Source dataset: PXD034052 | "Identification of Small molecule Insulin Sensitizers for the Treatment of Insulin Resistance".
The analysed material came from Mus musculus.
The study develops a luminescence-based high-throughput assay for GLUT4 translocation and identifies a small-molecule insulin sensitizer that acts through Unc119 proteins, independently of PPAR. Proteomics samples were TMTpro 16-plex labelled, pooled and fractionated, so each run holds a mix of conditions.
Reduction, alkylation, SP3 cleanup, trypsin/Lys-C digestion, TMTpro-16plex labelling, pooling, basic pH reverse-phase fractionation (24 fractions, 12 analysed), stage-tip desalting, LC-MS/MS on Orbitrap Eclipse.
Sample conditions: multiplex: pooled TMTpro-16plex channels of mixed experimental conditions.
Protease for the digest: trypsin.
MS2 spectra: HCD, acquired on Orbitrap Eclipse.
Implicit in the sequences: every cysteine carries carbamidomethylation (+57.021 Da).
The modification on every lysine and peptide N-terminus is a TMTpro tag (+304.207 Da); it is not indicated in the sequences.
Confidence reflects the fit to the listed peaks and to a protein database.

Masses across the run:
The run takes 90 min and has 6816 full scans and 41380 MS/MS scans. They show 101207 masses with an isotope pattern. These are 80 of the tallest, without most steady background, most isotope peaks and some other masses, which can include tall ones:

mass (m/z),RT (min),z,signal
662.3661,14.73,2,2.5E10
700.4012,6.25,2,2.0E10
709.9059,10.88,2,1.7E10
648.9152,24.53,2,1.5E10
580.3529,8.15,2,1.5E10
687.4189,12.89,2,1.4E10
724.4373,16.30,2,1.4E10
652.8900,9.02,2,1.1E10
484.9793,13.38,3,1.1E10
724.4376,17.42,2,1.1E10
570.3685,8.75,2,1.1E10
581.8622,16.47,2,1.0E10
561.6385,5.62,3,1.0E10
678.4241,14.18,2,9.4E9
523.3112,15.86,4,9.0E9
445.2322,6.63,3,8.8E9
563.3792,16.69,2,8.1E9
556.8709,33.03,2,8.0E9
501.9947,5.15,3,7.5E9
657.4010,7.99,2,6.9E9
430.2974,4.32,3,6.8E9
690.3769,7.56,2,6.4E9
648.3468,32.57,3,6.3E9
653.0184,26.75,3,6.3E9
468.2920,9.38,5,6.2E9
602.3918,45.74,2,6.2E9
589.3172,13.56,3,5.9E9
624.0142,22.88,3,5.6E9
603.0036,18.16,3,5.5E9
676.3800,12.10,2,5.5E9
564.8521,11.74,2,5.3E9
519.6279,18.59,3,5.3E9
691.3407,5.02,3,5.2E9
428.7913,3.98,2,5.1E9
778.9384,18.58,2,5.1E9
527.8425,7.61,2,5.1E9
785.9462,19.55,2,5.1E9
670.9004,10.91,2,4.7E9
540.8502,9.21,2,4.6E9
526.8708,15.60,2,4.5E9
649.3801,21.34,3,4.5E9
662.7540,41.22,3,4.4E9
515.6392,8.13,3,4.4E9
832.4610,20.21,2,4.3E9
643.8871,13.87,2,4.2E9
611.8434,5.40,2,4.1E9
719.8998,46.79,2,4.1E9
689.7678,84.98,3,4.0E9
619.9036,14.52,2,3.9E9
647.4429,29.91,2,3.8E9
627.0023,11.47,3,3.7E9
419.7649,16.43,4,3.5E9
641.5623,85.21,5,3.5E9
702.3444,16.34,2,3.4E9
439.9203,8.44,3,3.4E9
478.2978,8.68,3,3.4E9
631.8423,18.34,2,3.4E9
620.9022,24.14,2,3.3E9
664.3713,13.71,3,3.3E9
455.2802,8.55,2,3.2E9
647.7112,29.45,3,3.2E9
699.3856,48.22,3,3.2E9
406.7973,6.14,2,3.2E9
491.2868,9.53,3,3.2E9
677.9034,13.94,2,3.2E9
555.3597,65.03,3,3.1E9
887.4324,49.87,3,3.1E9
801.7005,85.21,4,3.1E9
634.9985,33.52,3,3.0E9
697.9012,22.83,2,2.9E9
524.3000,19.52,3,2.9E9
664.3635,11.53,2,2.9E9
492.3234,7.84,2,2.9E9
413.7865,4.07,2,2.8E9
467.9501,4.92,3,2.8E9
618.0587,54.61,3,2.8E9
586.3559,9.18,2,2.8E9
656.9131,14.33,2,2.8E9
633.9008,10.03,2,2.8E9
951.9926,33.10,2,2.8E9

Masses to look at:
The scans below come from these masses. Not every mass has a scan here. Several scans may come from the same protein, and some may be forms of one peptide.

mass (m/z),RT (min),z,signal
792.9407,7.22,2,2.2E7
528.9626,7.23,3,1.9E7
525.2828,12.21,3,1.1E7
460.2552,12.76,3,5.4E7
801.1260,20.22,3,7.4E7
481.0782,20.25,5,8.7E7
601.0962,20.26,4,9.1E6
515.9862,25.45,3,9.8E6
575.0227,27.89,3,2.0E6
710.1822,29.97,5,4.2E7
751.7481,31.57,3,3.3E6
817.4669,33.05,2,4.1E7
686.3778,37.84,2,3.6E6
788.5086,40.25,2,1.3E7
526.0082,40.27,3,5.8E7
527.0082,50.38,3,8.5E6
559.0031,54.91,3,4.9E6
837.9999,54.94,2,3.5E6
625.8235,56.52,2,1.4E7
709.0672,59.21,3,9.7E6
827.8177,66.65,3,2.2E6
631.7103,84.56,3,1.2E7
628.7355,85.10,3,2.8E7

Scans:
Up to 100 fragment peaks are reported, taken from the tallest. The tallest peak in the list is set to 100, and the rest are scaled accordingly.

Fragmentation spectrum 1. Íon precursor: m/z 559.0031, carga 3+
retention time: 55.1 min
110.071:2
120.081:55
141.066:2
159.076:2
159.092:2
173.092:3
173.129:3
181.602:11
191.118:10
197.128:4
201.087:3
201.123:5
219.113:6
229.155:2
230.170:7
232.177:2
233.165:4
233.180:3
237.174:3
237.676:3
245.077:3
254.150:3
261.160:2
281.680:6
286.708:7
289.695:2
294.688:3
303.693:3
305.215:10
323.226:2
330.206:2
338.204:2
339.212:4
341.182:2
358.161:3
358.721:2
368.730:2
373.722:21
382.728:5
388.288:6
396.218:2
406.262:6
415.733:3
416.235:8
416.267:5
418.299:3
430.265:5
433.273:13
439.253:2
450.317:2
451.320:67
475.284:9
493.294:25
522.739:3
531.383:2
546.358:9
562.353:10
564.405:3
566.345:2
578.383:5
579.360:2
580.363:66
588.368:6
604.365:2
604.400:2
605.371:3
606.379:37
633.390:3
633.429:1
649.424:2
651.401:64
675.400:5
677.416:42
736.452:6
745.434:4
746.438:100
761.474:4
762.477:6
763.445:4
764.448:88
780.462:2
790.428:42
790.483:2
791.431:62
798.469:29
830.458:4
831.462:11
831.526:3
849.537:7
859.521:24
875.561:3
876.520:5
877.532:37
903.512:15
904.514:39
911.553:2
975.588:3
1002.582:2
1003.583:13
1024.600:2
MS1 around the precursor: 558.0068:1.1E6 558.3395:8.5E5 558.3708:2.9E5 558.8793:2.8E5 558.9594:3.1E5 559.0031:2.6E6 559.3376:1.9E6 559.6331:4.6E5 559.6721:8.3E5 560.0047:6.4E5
Leading candidate: TSLASLFAEK [99%]
Protein: GTP-binding protein REM 1 (Rem1, O35929)
Marked peaks: 451.320 -> y1, 580.363 -> y2, 651.401 -> y3, 798.469 -> y4, 911.553 -> y5, 406.262 -> b1, 493.294 -> b2, 606.379 -> b3, 677.416 -> b4, 764.448 -> b5, 877.532 -> b6, 1024.600 -> b7, 562.353 -> y2-H2O, 281.680 -> y2-H2O++, 633.390 -> y3-H2O, 780.462 -> y4-H2O, 475.284 -> b2-H2O, 588.368 -> b3-H2O, 746.438 -> b5-H2O, 859.521 -> b6-H2O, 578.383 -> a3, 649.424 -> a4, 736.452 -> a5, 849.537 -> a6, 141.066 -> int AS-H2O, 159.076 -> int AS, 173.092 -> int AE-CO, 173.129 -> int SL-CO, 191.118 -> int FA-CO, 201.087 -> int AE, 201.123 -> int SL, 219.113 -> int FA, 233.165 -> int LF-CO, 261.160 -> int LF, 120.081 -> imm F, 305.215 -> cleaved tag

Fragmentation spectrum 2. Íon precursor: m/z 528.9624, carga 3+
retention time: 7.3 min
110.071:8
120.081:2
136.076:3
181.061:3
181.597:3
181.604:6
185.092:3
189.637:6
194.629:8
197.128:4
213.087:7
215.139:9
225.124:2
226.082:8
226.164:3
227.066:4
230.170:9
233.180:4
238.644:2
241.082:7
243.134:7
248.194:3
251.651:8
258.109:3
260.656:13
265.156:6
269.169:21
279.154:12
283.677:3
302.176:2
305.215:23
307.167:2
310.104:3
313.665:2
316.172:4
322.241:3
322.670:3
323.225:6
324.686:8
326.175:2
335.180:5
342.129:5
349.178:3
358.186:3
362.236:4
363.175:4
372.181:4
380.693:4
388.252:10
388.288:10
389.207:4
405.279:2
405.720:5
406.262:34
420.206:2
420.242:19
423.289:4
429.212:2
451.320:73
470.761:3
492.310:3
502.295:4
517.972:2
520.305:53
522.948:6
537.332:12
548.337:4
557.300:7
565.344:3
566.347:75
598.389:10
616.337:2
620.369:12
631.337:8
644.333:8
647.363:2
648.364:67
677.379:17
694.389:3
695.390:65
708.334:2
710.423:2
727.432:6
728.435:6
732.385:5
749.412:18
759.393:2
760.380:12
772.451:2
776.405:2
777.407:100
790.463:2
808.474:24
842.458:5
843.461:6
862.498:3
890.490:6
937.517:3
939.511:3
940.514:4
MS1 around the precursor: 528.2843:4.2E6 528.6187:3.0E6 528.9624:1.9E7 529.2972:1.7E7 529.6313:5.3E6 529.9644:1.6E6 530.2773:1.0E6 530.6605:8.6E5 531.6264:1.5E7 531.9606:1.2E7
Leading candidate: TNQELEDK [99%]
Protein: Tight junction-associated protein 1 (Tjap1, Q9DCD5)
Marked peaks: 451.320 -> y1, 226.164 -> y1++, 566.347 -> y2, 283.677 -> y2++, 695.390 -> y3, 808.474 -> y4, 937.517 -> y5, 406.262 -> b1, 520.305 -> b2, 648.364 -> b3, 777.407 -> b4, 890.490 -> b5, 548.337 -> y2-H2O, 677.379 -> y3-H2O, 790.463 -> y4-H2O, 502.295 -> b2-H2O, 631.337 -> b3-NH3, 759.393 -> b4-H2O, 760.380 -> b4-NH3, 492.310 -> a2, 620.369 -> a3, 749.412 -> a4, 862.498 -> a5, 215.139 -> int EL-CO, 225.124 -> int EL-H2O, 243.134 -> int EL, 258.109 -> int QE, 305.215 -> cleaved tag

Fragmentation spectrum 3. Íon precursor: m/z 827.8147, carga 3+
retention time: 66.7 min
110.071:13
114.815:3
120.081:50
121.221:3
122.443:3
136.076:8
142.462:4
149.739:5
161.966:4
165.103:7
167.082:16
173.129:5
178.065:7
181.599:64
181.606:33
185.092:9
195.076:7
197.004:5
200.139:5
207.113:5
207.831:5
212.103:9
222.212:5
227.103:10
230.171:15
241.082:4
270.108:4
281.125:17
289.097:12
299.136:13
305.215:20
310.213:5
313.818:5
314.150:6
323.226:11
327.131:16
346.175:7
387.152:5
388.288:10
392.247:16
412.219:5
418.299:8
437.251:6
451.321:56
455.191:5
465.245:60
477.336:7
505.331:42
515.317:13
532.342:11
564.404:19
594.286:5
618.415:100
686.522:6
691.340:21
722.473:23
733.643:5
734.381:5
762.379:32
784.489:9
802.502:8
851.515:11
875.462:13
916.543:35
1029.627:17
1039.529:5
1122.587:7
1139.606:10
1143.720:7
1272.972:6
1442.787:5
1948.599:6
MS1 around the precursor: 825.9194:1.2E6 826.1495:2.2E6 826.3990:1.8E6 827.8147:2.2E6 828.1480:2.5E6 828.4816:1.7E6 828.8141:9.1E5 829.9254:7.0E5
Leading candidate: SILPSNLLTVCQEGTLK [99%]
Protein: Phosphatidylinositol 4-kinase alpha (Pi4ka, E9Q3L2)
Marked peaks: 451.321 -> y1, 564.404 -> y2, 722.473 -> y4, 851.515 -> y5, 1139.606 -> y7, 392.247 -> b1, 505.331 -> b2, 618.415 -> b3, 802.502 -> b5, 916.543 -> b6, 1029.627 -> b7, 1122.587 -> y7-NH3, 784.489 -> b5-H2O, 477.336 -> a2, 281.125 -> int PSN-H2O, 299.136 -> int PSN, 412.219 -> int LPSN, 305.215 -> cleaved tag

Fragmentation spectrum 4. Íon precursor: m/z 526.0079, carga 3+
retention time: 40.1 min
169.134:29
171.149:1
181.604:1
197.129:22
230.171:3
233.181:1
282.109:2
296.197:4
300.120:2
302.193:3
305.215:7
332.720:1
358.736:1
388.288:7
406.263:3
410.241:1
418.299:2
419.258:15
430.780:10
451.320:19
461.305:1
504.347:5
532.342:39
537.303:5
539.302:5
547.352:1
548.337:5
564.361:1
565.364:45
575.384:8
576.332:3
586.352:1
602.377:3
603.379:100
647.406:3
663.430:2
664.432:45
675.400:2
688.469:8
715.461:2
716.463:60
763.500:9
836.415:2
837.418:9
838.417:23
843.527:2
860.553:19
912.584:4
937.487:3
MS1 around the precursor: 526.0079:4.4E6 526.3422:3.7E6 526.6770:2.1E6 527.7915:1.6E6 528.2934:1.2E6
Leading candidate: NLAIPVVNK [99%]
Protein: Rap1 GTPase-GDP dissociation stimulator 1 (Rap1gds1, E9Q912)
Marked peaks: 451.320 -> y1, 565.364 -> y2, 664.432 -> y3, 332.720 -> y3++, 763.500 -> y4, 860.553 -> y5, 430.780 -> y5++, 419.258 -> b1, 532.342 -> b2, 603.379 -> b3, 716.463 -> b4, 912.584 -> b6, 547.352 -> y2-H2O, 548.337 -> y2-NH3, 647.406 -> y3-NH3, 843.527 -> y5-NH3, 586.352 -> b3-NH3, 504.347 -> a2, 575.384 -> a3, 688.469 -> a4, 169.134 -> int PV-CO, 197.129 -> int PV, 296.197 -> int PVV, 410.241 -> int PVVN, 305.215 -> cleaved tag

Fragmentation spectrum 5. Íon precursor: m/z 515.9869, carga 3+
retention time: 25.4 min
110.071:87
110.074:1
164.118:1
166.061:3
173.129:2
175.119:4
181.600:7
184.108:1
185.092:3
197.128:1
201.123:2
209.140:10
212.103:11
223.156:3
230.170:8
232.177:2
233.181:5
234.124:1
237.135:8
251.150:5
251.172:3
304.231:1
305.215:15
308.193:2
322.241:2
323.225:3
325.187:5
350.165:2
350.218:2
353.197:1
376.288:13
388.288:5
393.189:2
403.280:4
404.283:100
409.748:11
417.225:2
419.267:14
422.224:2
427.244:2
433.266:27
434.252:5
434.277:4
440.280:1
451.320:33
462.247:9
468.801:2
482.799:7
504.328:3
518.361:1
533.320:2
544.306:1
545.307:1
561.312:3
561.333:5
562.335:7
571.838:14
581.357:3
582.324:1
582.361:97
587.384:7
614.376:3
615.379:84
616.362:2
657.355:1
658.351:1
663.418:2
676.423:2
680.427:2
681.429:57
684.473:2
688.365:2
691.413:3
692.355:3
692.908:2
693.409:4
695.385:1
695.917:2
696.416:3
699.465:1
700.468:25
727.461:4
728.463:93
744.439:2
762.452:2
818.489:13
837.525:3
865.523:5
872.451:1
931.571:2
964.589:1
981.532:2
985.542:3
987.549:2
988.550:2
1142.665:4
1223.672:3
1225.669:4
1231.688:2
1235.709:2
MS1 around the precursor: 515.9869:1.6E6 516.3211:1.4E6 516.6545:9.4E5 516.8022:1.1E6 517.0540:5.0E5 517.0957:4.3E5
Leading candidate: VPNLHVMK [99%]
Protein: Small ribosomal subunit protein eS10 (Rps10, P63325)
Marked peaks: 451.320 -> y1, 582.361 -> y2, 681.429 -> y3, 818.489 -> y4, 409.748 -> y4++, 931.571 -> y5, 1142.665 -> y7, 571.838 -> y7++, 404.283 -> b1, 615.379 -> b3, 728.463 -> b4, 865.523 -> b5, 433.266 -> b5++, 964.589 -> b6, 482.799 -> b6++, 663.418 -> y3-H2O, 376.288 -> a1, 587.384 -> a3, 700.468 -> a4, 837.525 -> a5, 184.108 -> int PN-CO, 209.140 -> int HV-CO, 212.103 -> int PN, 223.156 -> int LH-CO, 237.135 -> int HV, 251.150 -> int LH, 325.187 -> int PNL, 350.218 -> int LHV, 462.247 -> int PNLH, 561.312 -> int PNLHV, 692.355 -> int PNLHVM, 110.071 -> imm H, 305.215 -> cleaved tag

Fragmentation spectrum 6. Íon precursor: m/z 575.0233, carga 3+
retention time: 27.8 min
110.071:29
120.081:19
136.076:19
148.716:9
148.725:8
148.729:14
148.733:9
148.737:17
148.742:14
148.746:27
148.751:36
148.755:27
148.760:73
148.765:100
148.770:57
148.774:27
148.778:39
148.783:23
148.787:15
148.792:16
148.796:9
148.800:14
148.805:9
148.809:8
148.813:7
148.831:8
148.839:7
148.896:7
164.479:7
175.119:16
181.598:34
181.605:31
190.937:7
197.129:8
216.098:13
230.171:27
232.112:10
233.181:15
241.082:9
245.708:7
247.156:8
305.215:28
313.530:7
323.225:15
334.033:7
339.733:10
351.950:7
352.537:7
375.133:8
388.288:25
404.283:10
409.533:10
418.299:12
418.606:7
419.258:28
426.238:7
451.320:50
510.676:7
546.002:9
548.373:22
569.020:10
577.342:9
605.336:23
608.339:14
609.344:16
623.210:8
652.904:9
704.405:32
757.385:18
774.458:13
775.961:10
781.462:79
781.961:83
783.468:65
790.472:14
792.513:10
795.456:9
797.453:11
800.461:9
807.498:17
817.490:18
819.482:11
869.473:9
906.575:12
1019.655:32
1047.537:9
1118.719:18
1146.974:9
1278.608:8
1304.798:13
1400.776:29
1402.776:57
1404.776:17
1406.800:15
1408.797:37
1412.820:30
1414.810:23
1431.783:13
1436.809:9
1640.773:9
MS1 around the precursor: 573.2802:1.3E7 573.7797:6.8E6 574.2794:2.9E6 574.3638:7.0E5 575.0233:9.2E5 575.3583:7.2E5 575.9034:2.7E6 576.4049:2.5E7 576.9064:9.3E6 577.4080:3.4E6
Leading candidate: NWVLVEKAR [90%]
Protein: Adenosine kinase (Adk, P55264)
Marked peaks: 175.119 -> y1, 339.733 -> y3++, 807.498 -> y4, 906.575 -> y5, 1019.655 -> y6, 1118.719 -> y7, 1304.798 -> y8, 652.904 -> y8++, 419.258 -> b1, 605.336 -> b2, 704.405 -> b3, 817.490 -> b4, 790.472 -> y4-NH3, 800.461 -> b4-NH3, 577.342 -> a2, 569.020 -> precursor-H2O+++, 305.215 -> cleaved tag

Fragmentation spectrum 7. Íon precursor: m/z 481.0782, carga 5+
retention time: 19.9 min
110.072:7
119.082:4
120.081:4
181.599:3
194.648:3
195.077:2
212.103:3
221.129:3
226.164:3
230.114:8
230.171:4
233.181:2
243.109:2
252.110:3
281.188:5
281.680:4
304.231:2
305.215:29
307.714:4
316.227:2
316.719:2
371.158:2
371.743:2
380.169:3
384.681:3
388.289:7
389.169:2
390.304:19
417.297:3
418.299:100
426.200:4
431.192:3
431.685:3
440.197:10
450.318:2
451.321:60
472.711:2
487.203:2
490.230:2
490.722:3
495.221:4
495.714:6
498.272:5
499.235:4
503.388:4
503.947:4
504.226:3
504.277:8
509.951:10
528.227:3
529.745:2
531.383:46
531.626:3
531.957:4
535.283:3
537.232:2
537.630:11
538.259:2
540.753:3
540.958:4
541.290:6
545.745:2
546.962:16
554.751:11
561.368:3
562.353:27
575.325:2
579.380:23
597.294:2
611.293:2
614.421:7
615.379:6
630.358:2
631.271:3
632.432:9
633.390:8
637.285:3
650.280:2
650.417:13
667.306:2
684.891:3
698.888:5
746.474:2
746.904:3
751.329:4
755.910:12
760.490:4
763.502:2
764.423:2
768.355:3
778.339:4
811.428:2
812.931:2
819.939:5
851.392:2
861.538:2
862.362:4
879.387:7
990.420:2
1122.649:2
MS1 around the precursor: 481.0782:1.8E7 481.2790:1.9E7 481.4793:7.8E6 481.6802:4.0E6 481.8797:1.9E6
Leading candidate: LITQTFNHHNQLAQK [99%]
Protein: Nuclear migration protein nudC (Nudc, O35685)
Marked peaks: 451.321 -> y1, 226.164 -> y1++, 579.380 -> y2, 650.417 -> y3, 763.502 -> y4, 418.299 -> b1, 531.383 -> b2, 632.432 -> b3, 760.490 -> b4, 861.538 -> b5, 1122.649 -> b7, 630.358 -> b8++, 698.888 -> b9++, 755.910 -> b10++, 504.277 -> b10+++, 819.939 -> b11++, 546.962 -> b11+++, 561.368 -> y2-H2O, 562.353 -> y2-NH3, 281.680 -> y2-NH3++, 633.390 -> y3-NH3, 746.474 -> y4-NH3, 812.931 -> y11-NH3++, 614.421 -> b3-H2O, 746.904 -> b10-H2O++, 811.428 -> b11-NH3++, 390.304 -> a1, 503.388 -> a2, 212.103 -> int TQ-H2O, 230.114 -> int TQ, 243.109 -> int NQ, 252.110 -> int NH, 380.169 -> int HNQ, 389.169 -> int NHH, 110.072 -> imm H, 120.081 -> imm F, 305.215 -> cleaved tag

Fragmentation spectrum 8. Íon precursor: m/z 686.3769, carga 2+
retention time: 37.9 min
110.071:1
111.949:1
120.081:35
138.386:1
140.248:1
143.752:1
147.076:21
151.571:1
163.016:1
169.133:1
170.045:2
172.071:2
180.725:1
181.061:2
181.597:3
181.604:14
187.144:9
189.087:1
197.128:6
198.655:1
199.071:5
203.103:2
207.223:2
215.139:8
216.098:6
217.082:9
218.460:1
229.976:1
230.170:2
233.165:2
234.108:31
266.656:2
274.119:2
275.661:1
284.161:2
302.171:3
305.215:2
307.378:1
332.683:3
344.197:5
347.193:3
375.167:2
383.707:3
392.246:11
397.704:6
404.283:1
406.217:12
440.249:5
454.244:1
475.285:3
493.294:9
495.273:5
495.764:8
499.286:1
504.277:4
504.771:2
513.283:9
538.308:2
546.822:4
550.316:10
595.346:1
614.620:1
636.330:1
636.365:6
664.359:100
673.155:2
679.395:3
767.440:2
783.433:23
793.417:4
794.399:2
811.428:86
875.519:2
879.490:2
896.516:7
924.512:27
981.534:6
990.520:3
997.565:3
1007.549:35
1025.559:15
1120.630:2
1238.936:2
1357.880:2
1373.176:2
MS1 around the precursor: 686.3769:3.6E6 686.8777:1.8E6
Leading candidate: STGNFLTLSQ [99%]
Protein: Leucine--tRNA ligase, cytoplasmic (Lars1, Q8BMJ2)
Marked peaks: 147.076 -> y1, 234.108 -> y2, 347.193 -> y3, 392.246 -> b1, 493.294 -> b2, 550.316 -> b3, 664.359 -> b4, 811.428 -> b5, 924.512 -> b6, 1025.559 -> b7, 216.098 -> y2-H2O, 217.082 -> y2-NH3, 475.285 -> b2-H2O, 793.417 -> b5-H2O, 794.399 -> b5-NH3, 1007.549 -> b7-H2O, 1120.630 -> b8-H2O, 636.365 -> a4, 783.433 -> a5, 896.516 -> a6, 997.565 -> a7, 172.071 -> int GN, 187.144 -> int LT-CO, 197.128 -> int LT-H2O, 215.139 -> int LT, 284.161 -> int TLS-H2O, 302.171 -> int TLS, 120.081 -> imm F, 305.215 -> cleaved tag

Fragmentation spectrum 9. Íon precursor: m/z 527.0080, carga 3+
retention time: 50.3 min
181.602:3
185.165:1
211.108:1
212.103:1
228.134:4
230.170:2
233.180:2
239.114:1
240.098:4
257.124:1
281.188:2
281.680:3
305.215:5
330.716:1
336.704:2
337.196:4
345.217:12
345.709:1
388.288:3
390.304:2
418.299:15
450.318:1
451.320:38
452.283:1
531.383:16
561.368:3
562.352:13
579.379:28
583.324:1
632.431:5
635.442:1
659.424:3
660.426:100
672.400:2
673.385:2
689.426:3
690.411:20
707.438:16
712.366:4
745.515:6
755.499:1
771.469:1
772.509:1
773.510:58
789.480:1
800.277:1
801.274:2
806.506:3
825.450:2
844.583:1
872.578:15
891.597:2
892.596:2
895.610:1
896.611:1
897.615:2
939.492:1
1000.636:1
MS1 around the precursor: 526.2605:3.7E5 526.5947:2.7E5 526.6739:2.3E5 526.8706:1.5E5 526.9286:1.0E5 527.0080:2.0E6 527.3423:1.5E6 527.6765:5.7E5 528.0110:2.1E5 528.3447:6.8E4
Leading candidate: LLEIVQQK [99%]
Protein: Rap1 GTPase-GDP dissociation stimulator 1 (Rap1gds1, E9Q912)
Marked peaks: 451.320 -> y1, 579.379 -> y2, 707.438 -> y3, 806.506 -> y4, 418.299 -> b1, 531.383 -> b2, 660.426 -> b3, 773.510 -> b4, 872.578 -> b5, 1000.636 -> b6, 561.368 -> y2-H2O, 562.352 -> y2-NH3, 281.680 -> y2-NH3++, 689.426 -> y3-H2O, 690.411 -> y3-NH3, 345.709 -> y3-NH3++, 789.480 -> y4-NH3, 755.499 -> b4-H2O, 390.304 -> a1, 632.431 -> a3, 745.515 -> a4, 844.583 -> a5, 228.134 -> int VQ, 257.124 -> int QQ, 305.215 -> cleaved tag

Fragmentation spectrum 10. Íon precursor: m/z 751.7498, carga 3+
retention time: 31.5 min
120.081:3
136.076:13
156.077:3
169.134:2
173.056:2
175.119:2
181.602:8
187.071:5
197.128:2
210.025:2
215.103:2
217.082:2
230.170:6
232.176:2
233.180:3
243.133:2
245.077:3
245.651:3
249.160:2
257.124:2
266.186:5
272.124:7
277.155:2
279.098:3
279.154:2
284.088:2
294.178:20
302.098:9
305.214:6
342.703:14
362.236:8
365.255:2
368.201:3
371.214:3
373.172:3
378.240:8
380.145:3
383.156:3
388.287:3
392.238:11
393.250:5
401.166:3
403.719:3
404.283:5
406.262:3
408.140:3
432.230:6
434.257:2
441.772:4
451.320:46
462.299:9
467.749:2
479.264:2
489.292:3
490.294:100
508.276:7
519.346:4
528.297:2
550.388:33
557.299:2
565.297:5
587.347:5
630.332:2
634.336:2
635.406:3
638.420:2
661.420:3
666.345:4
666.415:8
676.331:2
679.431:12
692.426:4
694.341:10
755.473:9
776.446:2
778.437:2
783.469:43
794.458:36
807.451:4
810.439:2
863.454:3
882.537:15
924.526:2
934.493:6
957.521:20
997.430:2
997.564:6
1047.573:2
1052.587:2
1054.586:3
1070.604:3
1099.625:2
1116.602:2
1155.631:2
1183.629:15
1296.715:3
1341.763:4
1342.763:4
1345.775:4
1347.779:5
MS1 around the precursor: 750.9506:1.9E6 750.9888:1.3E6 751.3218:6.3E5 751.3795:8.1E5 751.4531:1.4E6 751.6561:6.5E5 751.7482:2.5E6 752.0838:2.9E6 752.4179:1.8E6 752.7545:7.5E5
Leading candidate: GQPPVVDGELYN[Deamidated]EVK [99%]
Protein: Nuclear migration protein nudC (Nudc, O35685)
Marked peaks: 451.320 -> y1, 550.388 -> y2, 679.431 -> y3, 794.458 -> y4, 957.521 -> y5, 479.264 -> y5++, 1070.604 -> y6, 362.236 -> b1, 490.294 -> b2, 587.347 -> b3, 783.469 -> b5, 882.537 -> b6, 997.564 -> b7, 1054.586 -> b8, 1183.629 -> b9, 1296.715 -> b10, 661.420 -> y3-H2O, 776.446 -> y4-H2O, 1052.587 -> y6-H2O, 462.299 -> a2, 755.473 -> a5, 1155.631 -> a9, 169.134 -> int PV-CO, 173.056 -> int DG, 187.071 -> int GE, 197.128 -> int PV, 215.103 -> int VD, 217.082 -> int N[Deamidated]E-CO, 243.133 -> int EL, 245.077 -> int N[Deamidated]E, 249.160 -> int LY-CO, 272.124 -> int VDG, 277.155 -> int LY, 279.098 -> int YN[Deamidated], 284.088 -> int DGE-H2O, 302.098 -> int DGE, 393.250 -> int PPVV, 401.166 -> int VDGE, 408.140 -> int YN[Deamidated]E, 508.276 -> int PPVVD, 565.297 -> int PPVVDG, 136.076 -> imm Y, 305.214 -> cleaved tag

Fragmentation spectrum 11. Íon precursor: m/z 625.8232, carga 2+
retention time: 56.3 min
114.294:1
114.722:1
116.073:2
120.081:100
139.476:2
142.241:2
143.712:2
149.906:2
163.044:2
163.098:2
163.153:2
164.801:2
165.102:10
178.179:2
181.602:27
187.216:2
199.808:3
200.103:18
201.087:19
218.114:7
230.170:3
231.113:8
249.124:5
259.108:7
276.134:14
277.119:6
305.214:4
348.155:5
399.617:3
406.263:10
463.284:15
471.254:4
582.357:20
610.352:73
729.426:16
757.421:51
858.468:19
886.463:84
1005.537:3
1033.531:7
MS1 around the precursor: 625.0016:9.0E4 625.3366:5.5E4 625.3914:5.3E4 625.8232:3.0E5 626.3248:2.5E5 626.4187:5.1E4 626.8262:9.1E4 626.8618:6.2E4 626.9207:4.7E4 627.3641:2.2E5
Leading candidate: TGFFEFQA [99%]
Protein: Leucine--tRNA ligase, cytoplasmic (Lars1, Q8BMJ2)
Marked peaks: 218.114 -> y2, 406.263 -> b1, 463.284 -> b2, 610.352 -> b3, 757.421 -> b4, 886.463 -> b5, 1033.531 -> b6, 200.103 -> y2-H2O, 201.087 -> y2-NH3, 348.155 -> y3-NH3, 582.357 -> a3, 729.426 -> a4, 858.468 -> a5, 1005.537 -> a6, 249.124 -> int FE-CO, 259.108 -> int FE-H2O, 276.134 -> int FQ, 277.119 -> int FE, 120.081 -> imm F, 305.214 -> cleaved tag

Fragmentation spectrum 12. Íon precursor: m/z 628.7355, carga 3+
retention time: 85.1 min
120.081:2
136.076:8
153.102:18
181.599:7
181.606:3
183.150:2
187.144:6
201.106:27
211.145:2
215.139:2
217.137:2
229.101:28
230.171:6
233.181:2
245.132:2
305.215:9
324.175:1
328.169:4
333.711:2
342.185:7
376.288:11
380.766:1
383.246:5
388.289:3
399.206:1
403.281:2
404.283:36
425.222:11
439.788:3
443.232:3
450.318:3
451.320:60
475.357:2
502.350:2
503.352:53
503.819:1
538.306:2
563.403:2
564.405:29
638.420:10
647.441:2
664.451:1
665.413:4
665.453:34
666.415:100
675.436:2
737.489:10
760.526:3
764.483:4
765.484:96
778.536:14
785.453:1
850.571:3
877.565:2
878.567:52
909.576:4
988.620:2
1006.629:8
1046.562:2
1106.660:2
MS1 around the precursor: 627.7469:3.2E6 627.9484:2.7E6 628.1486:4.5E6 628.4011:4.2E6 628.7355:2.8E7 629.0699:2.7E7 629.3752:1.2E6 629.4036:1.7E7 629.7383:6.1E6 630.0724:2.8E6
Leading candidate: VVYVLPMLTIK [99%]
Protein: Leucine--tRNA ligase, cytoplasmic (Lars1, Q8BMJ2)
Marked peaks: 451.320 -> y1, 564.405 -> y2, 665.453 -> y3, 778.536 -> y4, 909.576 -> y5, 1006.629 -> y6, 503.819 -> y6++, 404.283 -> b1, 503.352 -> b2, 666.415 -> b3, 765.484 -> b4, 878.567 -> b5, 1106.660 -> b7, 647.441 -> y3-H2O, 760.526 -> y4-H2O, 380.766 -> y4-H2O++, 988.620 -> y6-H2O, 376.288 -> a1, 475.357 -> a2, 638.420 -> a3, 737.489 -> a4, 850.571 -> a5, 183.150 -> int LP-CO, 187.144 -> int LT-CO, 201.106 -> int PM-CO, 211.145 -> int LP, 215.139 -> int LT, 217.137 -> int ML-CO, 229.101 -> int PM, 245.132 -> int ML, 342.185 -> int LPM, 443.232 -> int PMLT, 136.076 -> imm Y, 305.215 -> cleaved tag

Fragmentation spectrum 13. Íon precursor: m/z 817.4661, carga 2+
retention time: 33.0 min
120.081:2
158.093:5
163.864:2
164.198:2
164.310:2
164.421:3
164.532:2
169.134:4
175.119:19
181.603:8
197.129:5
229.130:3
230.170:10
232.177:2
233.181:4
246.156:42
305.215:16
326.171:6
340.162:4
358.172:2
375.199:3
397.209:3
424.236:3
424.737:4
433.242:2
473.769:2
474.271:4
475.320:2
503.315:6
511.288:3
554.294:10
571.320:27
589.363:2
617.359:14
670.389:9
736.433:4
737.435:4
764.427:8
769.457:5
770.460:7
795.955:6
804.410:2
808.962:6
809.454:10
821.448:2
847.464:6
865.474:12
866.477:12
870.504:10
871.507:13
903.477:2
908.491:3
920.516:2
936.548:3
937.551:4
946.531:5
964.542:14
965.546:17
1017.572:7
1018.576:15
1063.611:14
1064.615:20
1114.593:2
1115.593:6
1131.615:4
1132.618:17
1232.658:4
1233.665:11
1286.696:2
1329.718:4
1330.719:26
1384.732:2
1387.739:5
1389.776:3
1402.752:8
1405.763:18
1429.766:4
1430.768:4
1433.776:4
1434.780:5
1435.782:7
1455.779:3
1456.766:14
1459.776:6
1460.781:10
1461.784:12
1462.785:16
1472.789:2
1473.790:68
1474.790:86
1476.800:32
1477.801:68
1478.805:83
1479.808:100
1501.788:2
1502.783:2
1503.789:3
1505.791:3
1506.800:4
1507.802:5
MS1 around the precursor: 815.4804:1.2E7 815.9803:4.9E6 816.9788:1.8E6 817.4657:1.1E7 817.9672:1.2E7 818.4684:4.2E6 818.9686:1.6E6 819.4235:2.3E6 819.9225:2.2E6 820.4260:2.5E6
Leading candidate: PTNFTVVPVEAR [99%]
Protein: Solute carrier family 12 member 7 (Slc12a7, Q9WVL3)
Marked peaks: 175.119 -> y1, 246.156 -> y2, 375.199 -> y3, 474.271 -> y4, 571.320 -> y5, 670.389 -> y6, 769.457 -> y7, 870.504 -> y8, 1017.572 -> y9, 1131.615 -> y10, 1232.658 -> y11, 503.315 -> b2, 617.359 -> b3, 764.427 -> b4, 865.474 -> b5, 964.542 -> b6, 1063.611 -> b7, 158.093 -> y1-NH3, 229.130 -> y2-NH3, 358.172 -> y3-NH3, 554.294 -> y5-NH3, 1114.593 -> y10-NH3, 847.464 -> b5-H2O, 946.531 -> b6-H2O, 475.320 -> a2, 589.363 -> a3, 736.433 -> a4, 936.548 -> a6, 326.171 -> int PVE, 397.209 -> int PVEA, 120.081 -> imm F, 305.215 -> cleaved tag, 866.477 -> b5 iso1, 965.546 -> b6 iso1

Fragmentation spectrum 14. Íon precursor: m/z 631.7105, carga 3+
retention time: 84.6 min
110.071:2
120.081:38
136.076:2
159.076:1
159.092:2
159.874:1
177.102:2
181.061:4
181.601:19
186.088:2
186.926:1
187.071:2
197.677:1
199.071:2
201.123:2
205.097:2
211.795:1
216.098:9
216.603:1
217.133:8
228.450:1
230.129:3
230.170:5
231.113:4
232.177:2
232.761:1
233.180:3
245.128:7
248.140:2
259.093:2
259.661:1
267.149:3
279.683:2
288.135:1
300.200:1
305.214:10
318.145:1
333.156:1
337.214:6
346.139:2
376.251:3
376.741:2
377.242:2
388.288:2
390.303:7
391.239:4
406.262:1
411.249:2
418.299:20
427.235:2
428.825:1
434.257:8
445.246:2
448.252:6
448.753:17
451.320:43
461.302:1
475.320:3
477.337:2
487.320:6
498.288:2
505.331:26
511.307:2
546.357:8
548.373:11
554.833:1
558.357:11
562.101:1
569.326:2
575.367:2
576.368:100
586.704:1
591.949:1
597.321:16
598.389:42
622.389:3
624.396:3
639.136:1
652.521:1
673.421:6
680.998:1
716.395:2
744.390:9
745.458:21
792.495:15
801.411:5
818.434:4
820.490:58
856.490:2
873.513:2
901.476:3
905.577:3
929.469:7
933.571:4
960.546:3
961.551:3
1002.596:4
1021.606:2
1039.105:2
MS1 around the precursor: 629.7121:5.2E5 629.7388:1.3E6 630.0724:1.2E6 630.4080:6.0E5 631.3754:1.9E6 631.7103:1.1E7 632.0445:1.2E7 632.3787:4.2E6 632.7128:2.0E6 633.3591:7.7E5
Leading candidate: LSAPFISQFFK [99%]
Protein: Adenosine kinase (Adk, P55264)
Marked peaks: 451.320 -> y1, 598.389 -> y2, 745.458 -> y3, 873.513 -> y4, 960.546 -> y5, 418.299 -> b1, 505.331 -> b2, 576.368 -> b3, 673.421 -> b4, 820.490 -> b5, 933.571 -> b6, 856.490 -> y4-NH3, 487.320 -> b2-H2O, 558.357 -> b3-H2O, 1002.596 -> b7-H2O, 390.303 -> a1, 477.337 -> a2, 548.373 -> a3, 792.495 -> a5, 905.577 -> a6, 159.076 -> int SA, 201.123 -> int IS, 216.098 -> int SQ, 217.133 -> int PF-CO, 245.128 -> int PF, 445.246 -> int PFIS, 120.081 -> imm F, 305.214 -> cleaved tag, 961.551 -> y5 iso1

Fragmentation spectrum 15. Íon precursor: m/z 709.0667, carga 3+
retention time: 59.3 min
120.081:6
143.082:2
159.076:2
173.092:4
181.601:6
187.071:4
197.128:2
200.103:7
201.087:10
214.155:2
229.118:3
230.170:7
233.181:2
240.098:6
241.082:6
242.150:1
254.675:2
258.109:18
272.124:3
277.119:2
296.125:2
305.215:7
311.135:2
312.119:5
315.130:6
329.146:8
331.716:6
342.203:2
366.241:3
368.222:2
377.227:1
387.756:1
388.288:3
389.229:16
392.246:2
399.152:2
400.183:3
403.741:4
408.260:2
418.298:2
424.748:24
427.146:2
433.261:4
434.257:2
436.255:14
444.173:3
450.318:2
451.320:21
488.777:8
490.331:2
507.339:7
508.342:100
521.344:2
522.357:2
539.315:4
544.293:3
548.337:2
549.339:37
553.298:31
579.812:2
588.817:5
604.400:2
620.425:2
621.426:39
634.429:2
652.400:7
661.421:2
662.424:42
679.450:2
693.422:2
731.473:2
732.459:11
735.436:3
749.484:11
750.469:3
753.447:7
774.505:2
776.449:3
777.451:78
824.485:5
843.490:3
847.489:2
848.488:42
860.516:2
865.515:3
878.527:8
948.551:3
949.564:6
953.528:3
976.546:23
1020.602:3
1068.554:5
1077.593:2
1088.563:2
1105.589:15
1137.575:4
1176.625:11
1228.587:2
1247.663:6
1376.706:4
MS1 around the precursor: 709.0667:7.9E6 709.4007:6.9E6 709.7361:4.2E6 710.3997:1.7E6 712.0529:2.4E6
Leading candidate: MLIDAQEAAEQLGK [99%]
Protein: a variant or close relative of Rap1 GTPase-GDP dissociation stimulator 1 (Rap1gds1, E9Q912)
Marked peaks: 451.320 -> y1, 508.342 -> y2, 254.675 -> y2++, 621.426 -> y3, 749.484 -> y4, 878.527 -> y5, 949.564 -> y6, 1020.602 -> y7, 436.255 -> b1, 549.339 -> b2, 662.424 -> b3, 777.451 -> b4, 848.488 -> b5, 976.546 -> b6, 1105.589 -> b7, 1176.625 -> b8, 1247.663 -> b9, 1376.706 -> b10, 490.331 -> y2-H2O, 604.400 -> y3-NH3, 731.473 -> y4-H2O, 732.459 -> y4-NH3, 860.516 -> y5-H2O, 1088.563 -> b7-NH3, 408.260 -> a1, 521.344 -> a2, 634.429 -> a3, 948.551 -> a6, 1077.593 -> a7, 143.082 -> int AA, 159.076 -> int DA-CO, 173.092 -> int EA-CO, 187.071 -> int DA, 200.103 -> int AQ, 201.087 -> int EA, 214.155 -> int QL-CO, 229.118 -> int ID, 240.098 -> int QE-H2O, 242.150 -> int QL, 258.109 -> int QE, 272.124 -> int EAA, 311.135 -> int AQE-H2O, 315.130 -> int DAQ, 329.146 -> int AQE, 342.203 -> int LID, 400.183 -> int AQEA, 444.173 -> int DAQE, 305.215 -> cleaved tag

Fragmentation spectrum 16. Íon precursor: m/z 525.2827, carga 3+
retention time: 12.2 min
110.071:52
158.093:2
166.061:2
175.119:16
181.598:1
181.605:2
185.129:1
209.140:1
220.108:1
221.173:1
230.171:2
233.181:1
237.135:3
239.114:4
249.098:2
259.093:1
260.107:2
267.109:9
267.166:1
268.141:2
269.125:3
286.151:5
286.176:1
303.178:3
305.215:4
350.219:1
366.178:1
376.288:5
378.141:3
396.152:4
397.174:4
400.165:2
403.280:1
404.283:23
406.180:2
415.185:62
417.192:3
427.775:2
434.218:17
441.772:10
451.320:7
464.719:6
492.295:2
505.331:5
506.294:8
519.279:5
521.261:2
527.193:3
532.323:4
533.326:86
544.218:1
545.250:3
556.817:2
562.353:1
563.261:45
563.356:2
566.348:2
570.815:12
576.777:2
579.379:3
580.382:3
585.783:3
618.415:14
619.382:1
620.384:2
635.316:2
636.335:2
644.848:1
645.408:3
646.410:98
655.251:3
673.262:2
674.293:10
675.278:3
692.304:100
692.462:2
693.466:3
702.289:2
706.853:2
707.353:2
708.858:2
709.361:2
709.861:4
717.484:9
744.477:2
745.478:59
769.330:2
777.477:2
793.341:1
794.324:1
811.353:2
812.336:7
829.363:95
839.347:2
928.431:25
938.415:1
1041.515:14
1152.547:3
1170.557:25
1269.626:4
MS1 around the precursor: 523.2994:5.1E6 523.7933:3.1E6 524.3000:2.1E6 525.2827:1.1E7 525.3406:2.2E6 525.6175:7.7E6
Leading candidate: unidentified

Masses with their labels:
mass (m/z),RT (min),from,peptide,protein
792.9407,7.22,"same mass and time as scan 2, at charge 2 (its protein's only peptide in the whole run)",TNQELEDK,Tjap1 (rests on one peptide)
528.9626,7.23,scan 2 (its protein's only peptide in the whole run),TNQELEDK,Tjap1 (rests on one peptide)
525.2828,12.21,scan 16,no label,-
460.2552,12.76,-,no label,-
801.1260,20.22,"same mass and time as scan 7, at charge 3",LITQTFNHHNQLAQK,Nudc
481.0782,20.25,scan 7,LITQTFNHHNQLAQK,Nudc
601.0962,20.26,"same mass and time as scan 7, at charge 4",LITQTFNHHNQLAQK,Nudc
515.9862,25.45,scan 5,VPNLHVMK,Rps10
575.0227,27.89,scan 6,NWVLVEKAR,Adk
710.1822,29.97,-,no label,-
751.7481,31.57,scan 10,GQPPVVDGELYN[Deamidated]EVK,Nudc
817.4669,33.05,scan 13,PTNFTVVPVEAR,Slc12a7
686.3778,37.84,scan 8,STGNFLTLSQ,Lars1
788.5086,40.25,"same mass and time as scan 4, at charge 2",NLAIPVVNK,Rap1gds1
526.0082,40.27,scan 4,NLAIPVVNK,Rap1gds1
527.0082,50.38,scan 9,LLEIVQQK,Rap1gds1
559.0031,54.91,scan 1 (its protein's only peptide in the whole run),TSLASLFAEK,Rem1 (rests on one peptide)
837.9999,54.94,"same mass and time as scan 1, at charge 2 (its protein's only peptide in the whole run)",TSLASLFAEK,Rem1 (rests on one peptide)
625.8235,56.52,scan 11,TGFFEFQA,Lars1
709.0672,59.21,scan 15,MLIDAQEAAEQLGK,a variant or close relative of Rap1gds1
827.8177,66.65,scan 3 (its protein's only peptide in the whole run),SILPSNLLTVCQEGTLK,Pi4ka (rests on one peptide)
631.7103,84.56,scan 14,LSAPFISQFFK,Adk
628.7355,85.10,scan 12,VVYVLPMLTIK,Lars1

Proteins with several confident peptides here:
- Scans 4, 9 and 15: 3 peptides of Rap1 GTPase-GDP dissociation stimulator 1 (Rap1gds1, E9Q912) or of its close relatives.
- Scans 6 and 14: 2 peptides of Adenosine kinase (Adk, P55264). These scans cover residues 171-179 and 213-223 of its 361 residues.
- Scans 7 and 10: 2 peptides of Nuclear migration protein nudC (Nudc, O35685). These scans cover residues 54-68 and 214-228 of its 332 residues.
- Scans 8, 11 and 12: 3 peptides of Leucine--tRNA ligase, cytoplasmic (Lars1, Q8BMJ2). These scans cover residues 373-383, 722-731 and 825-832 of its 1178 residues.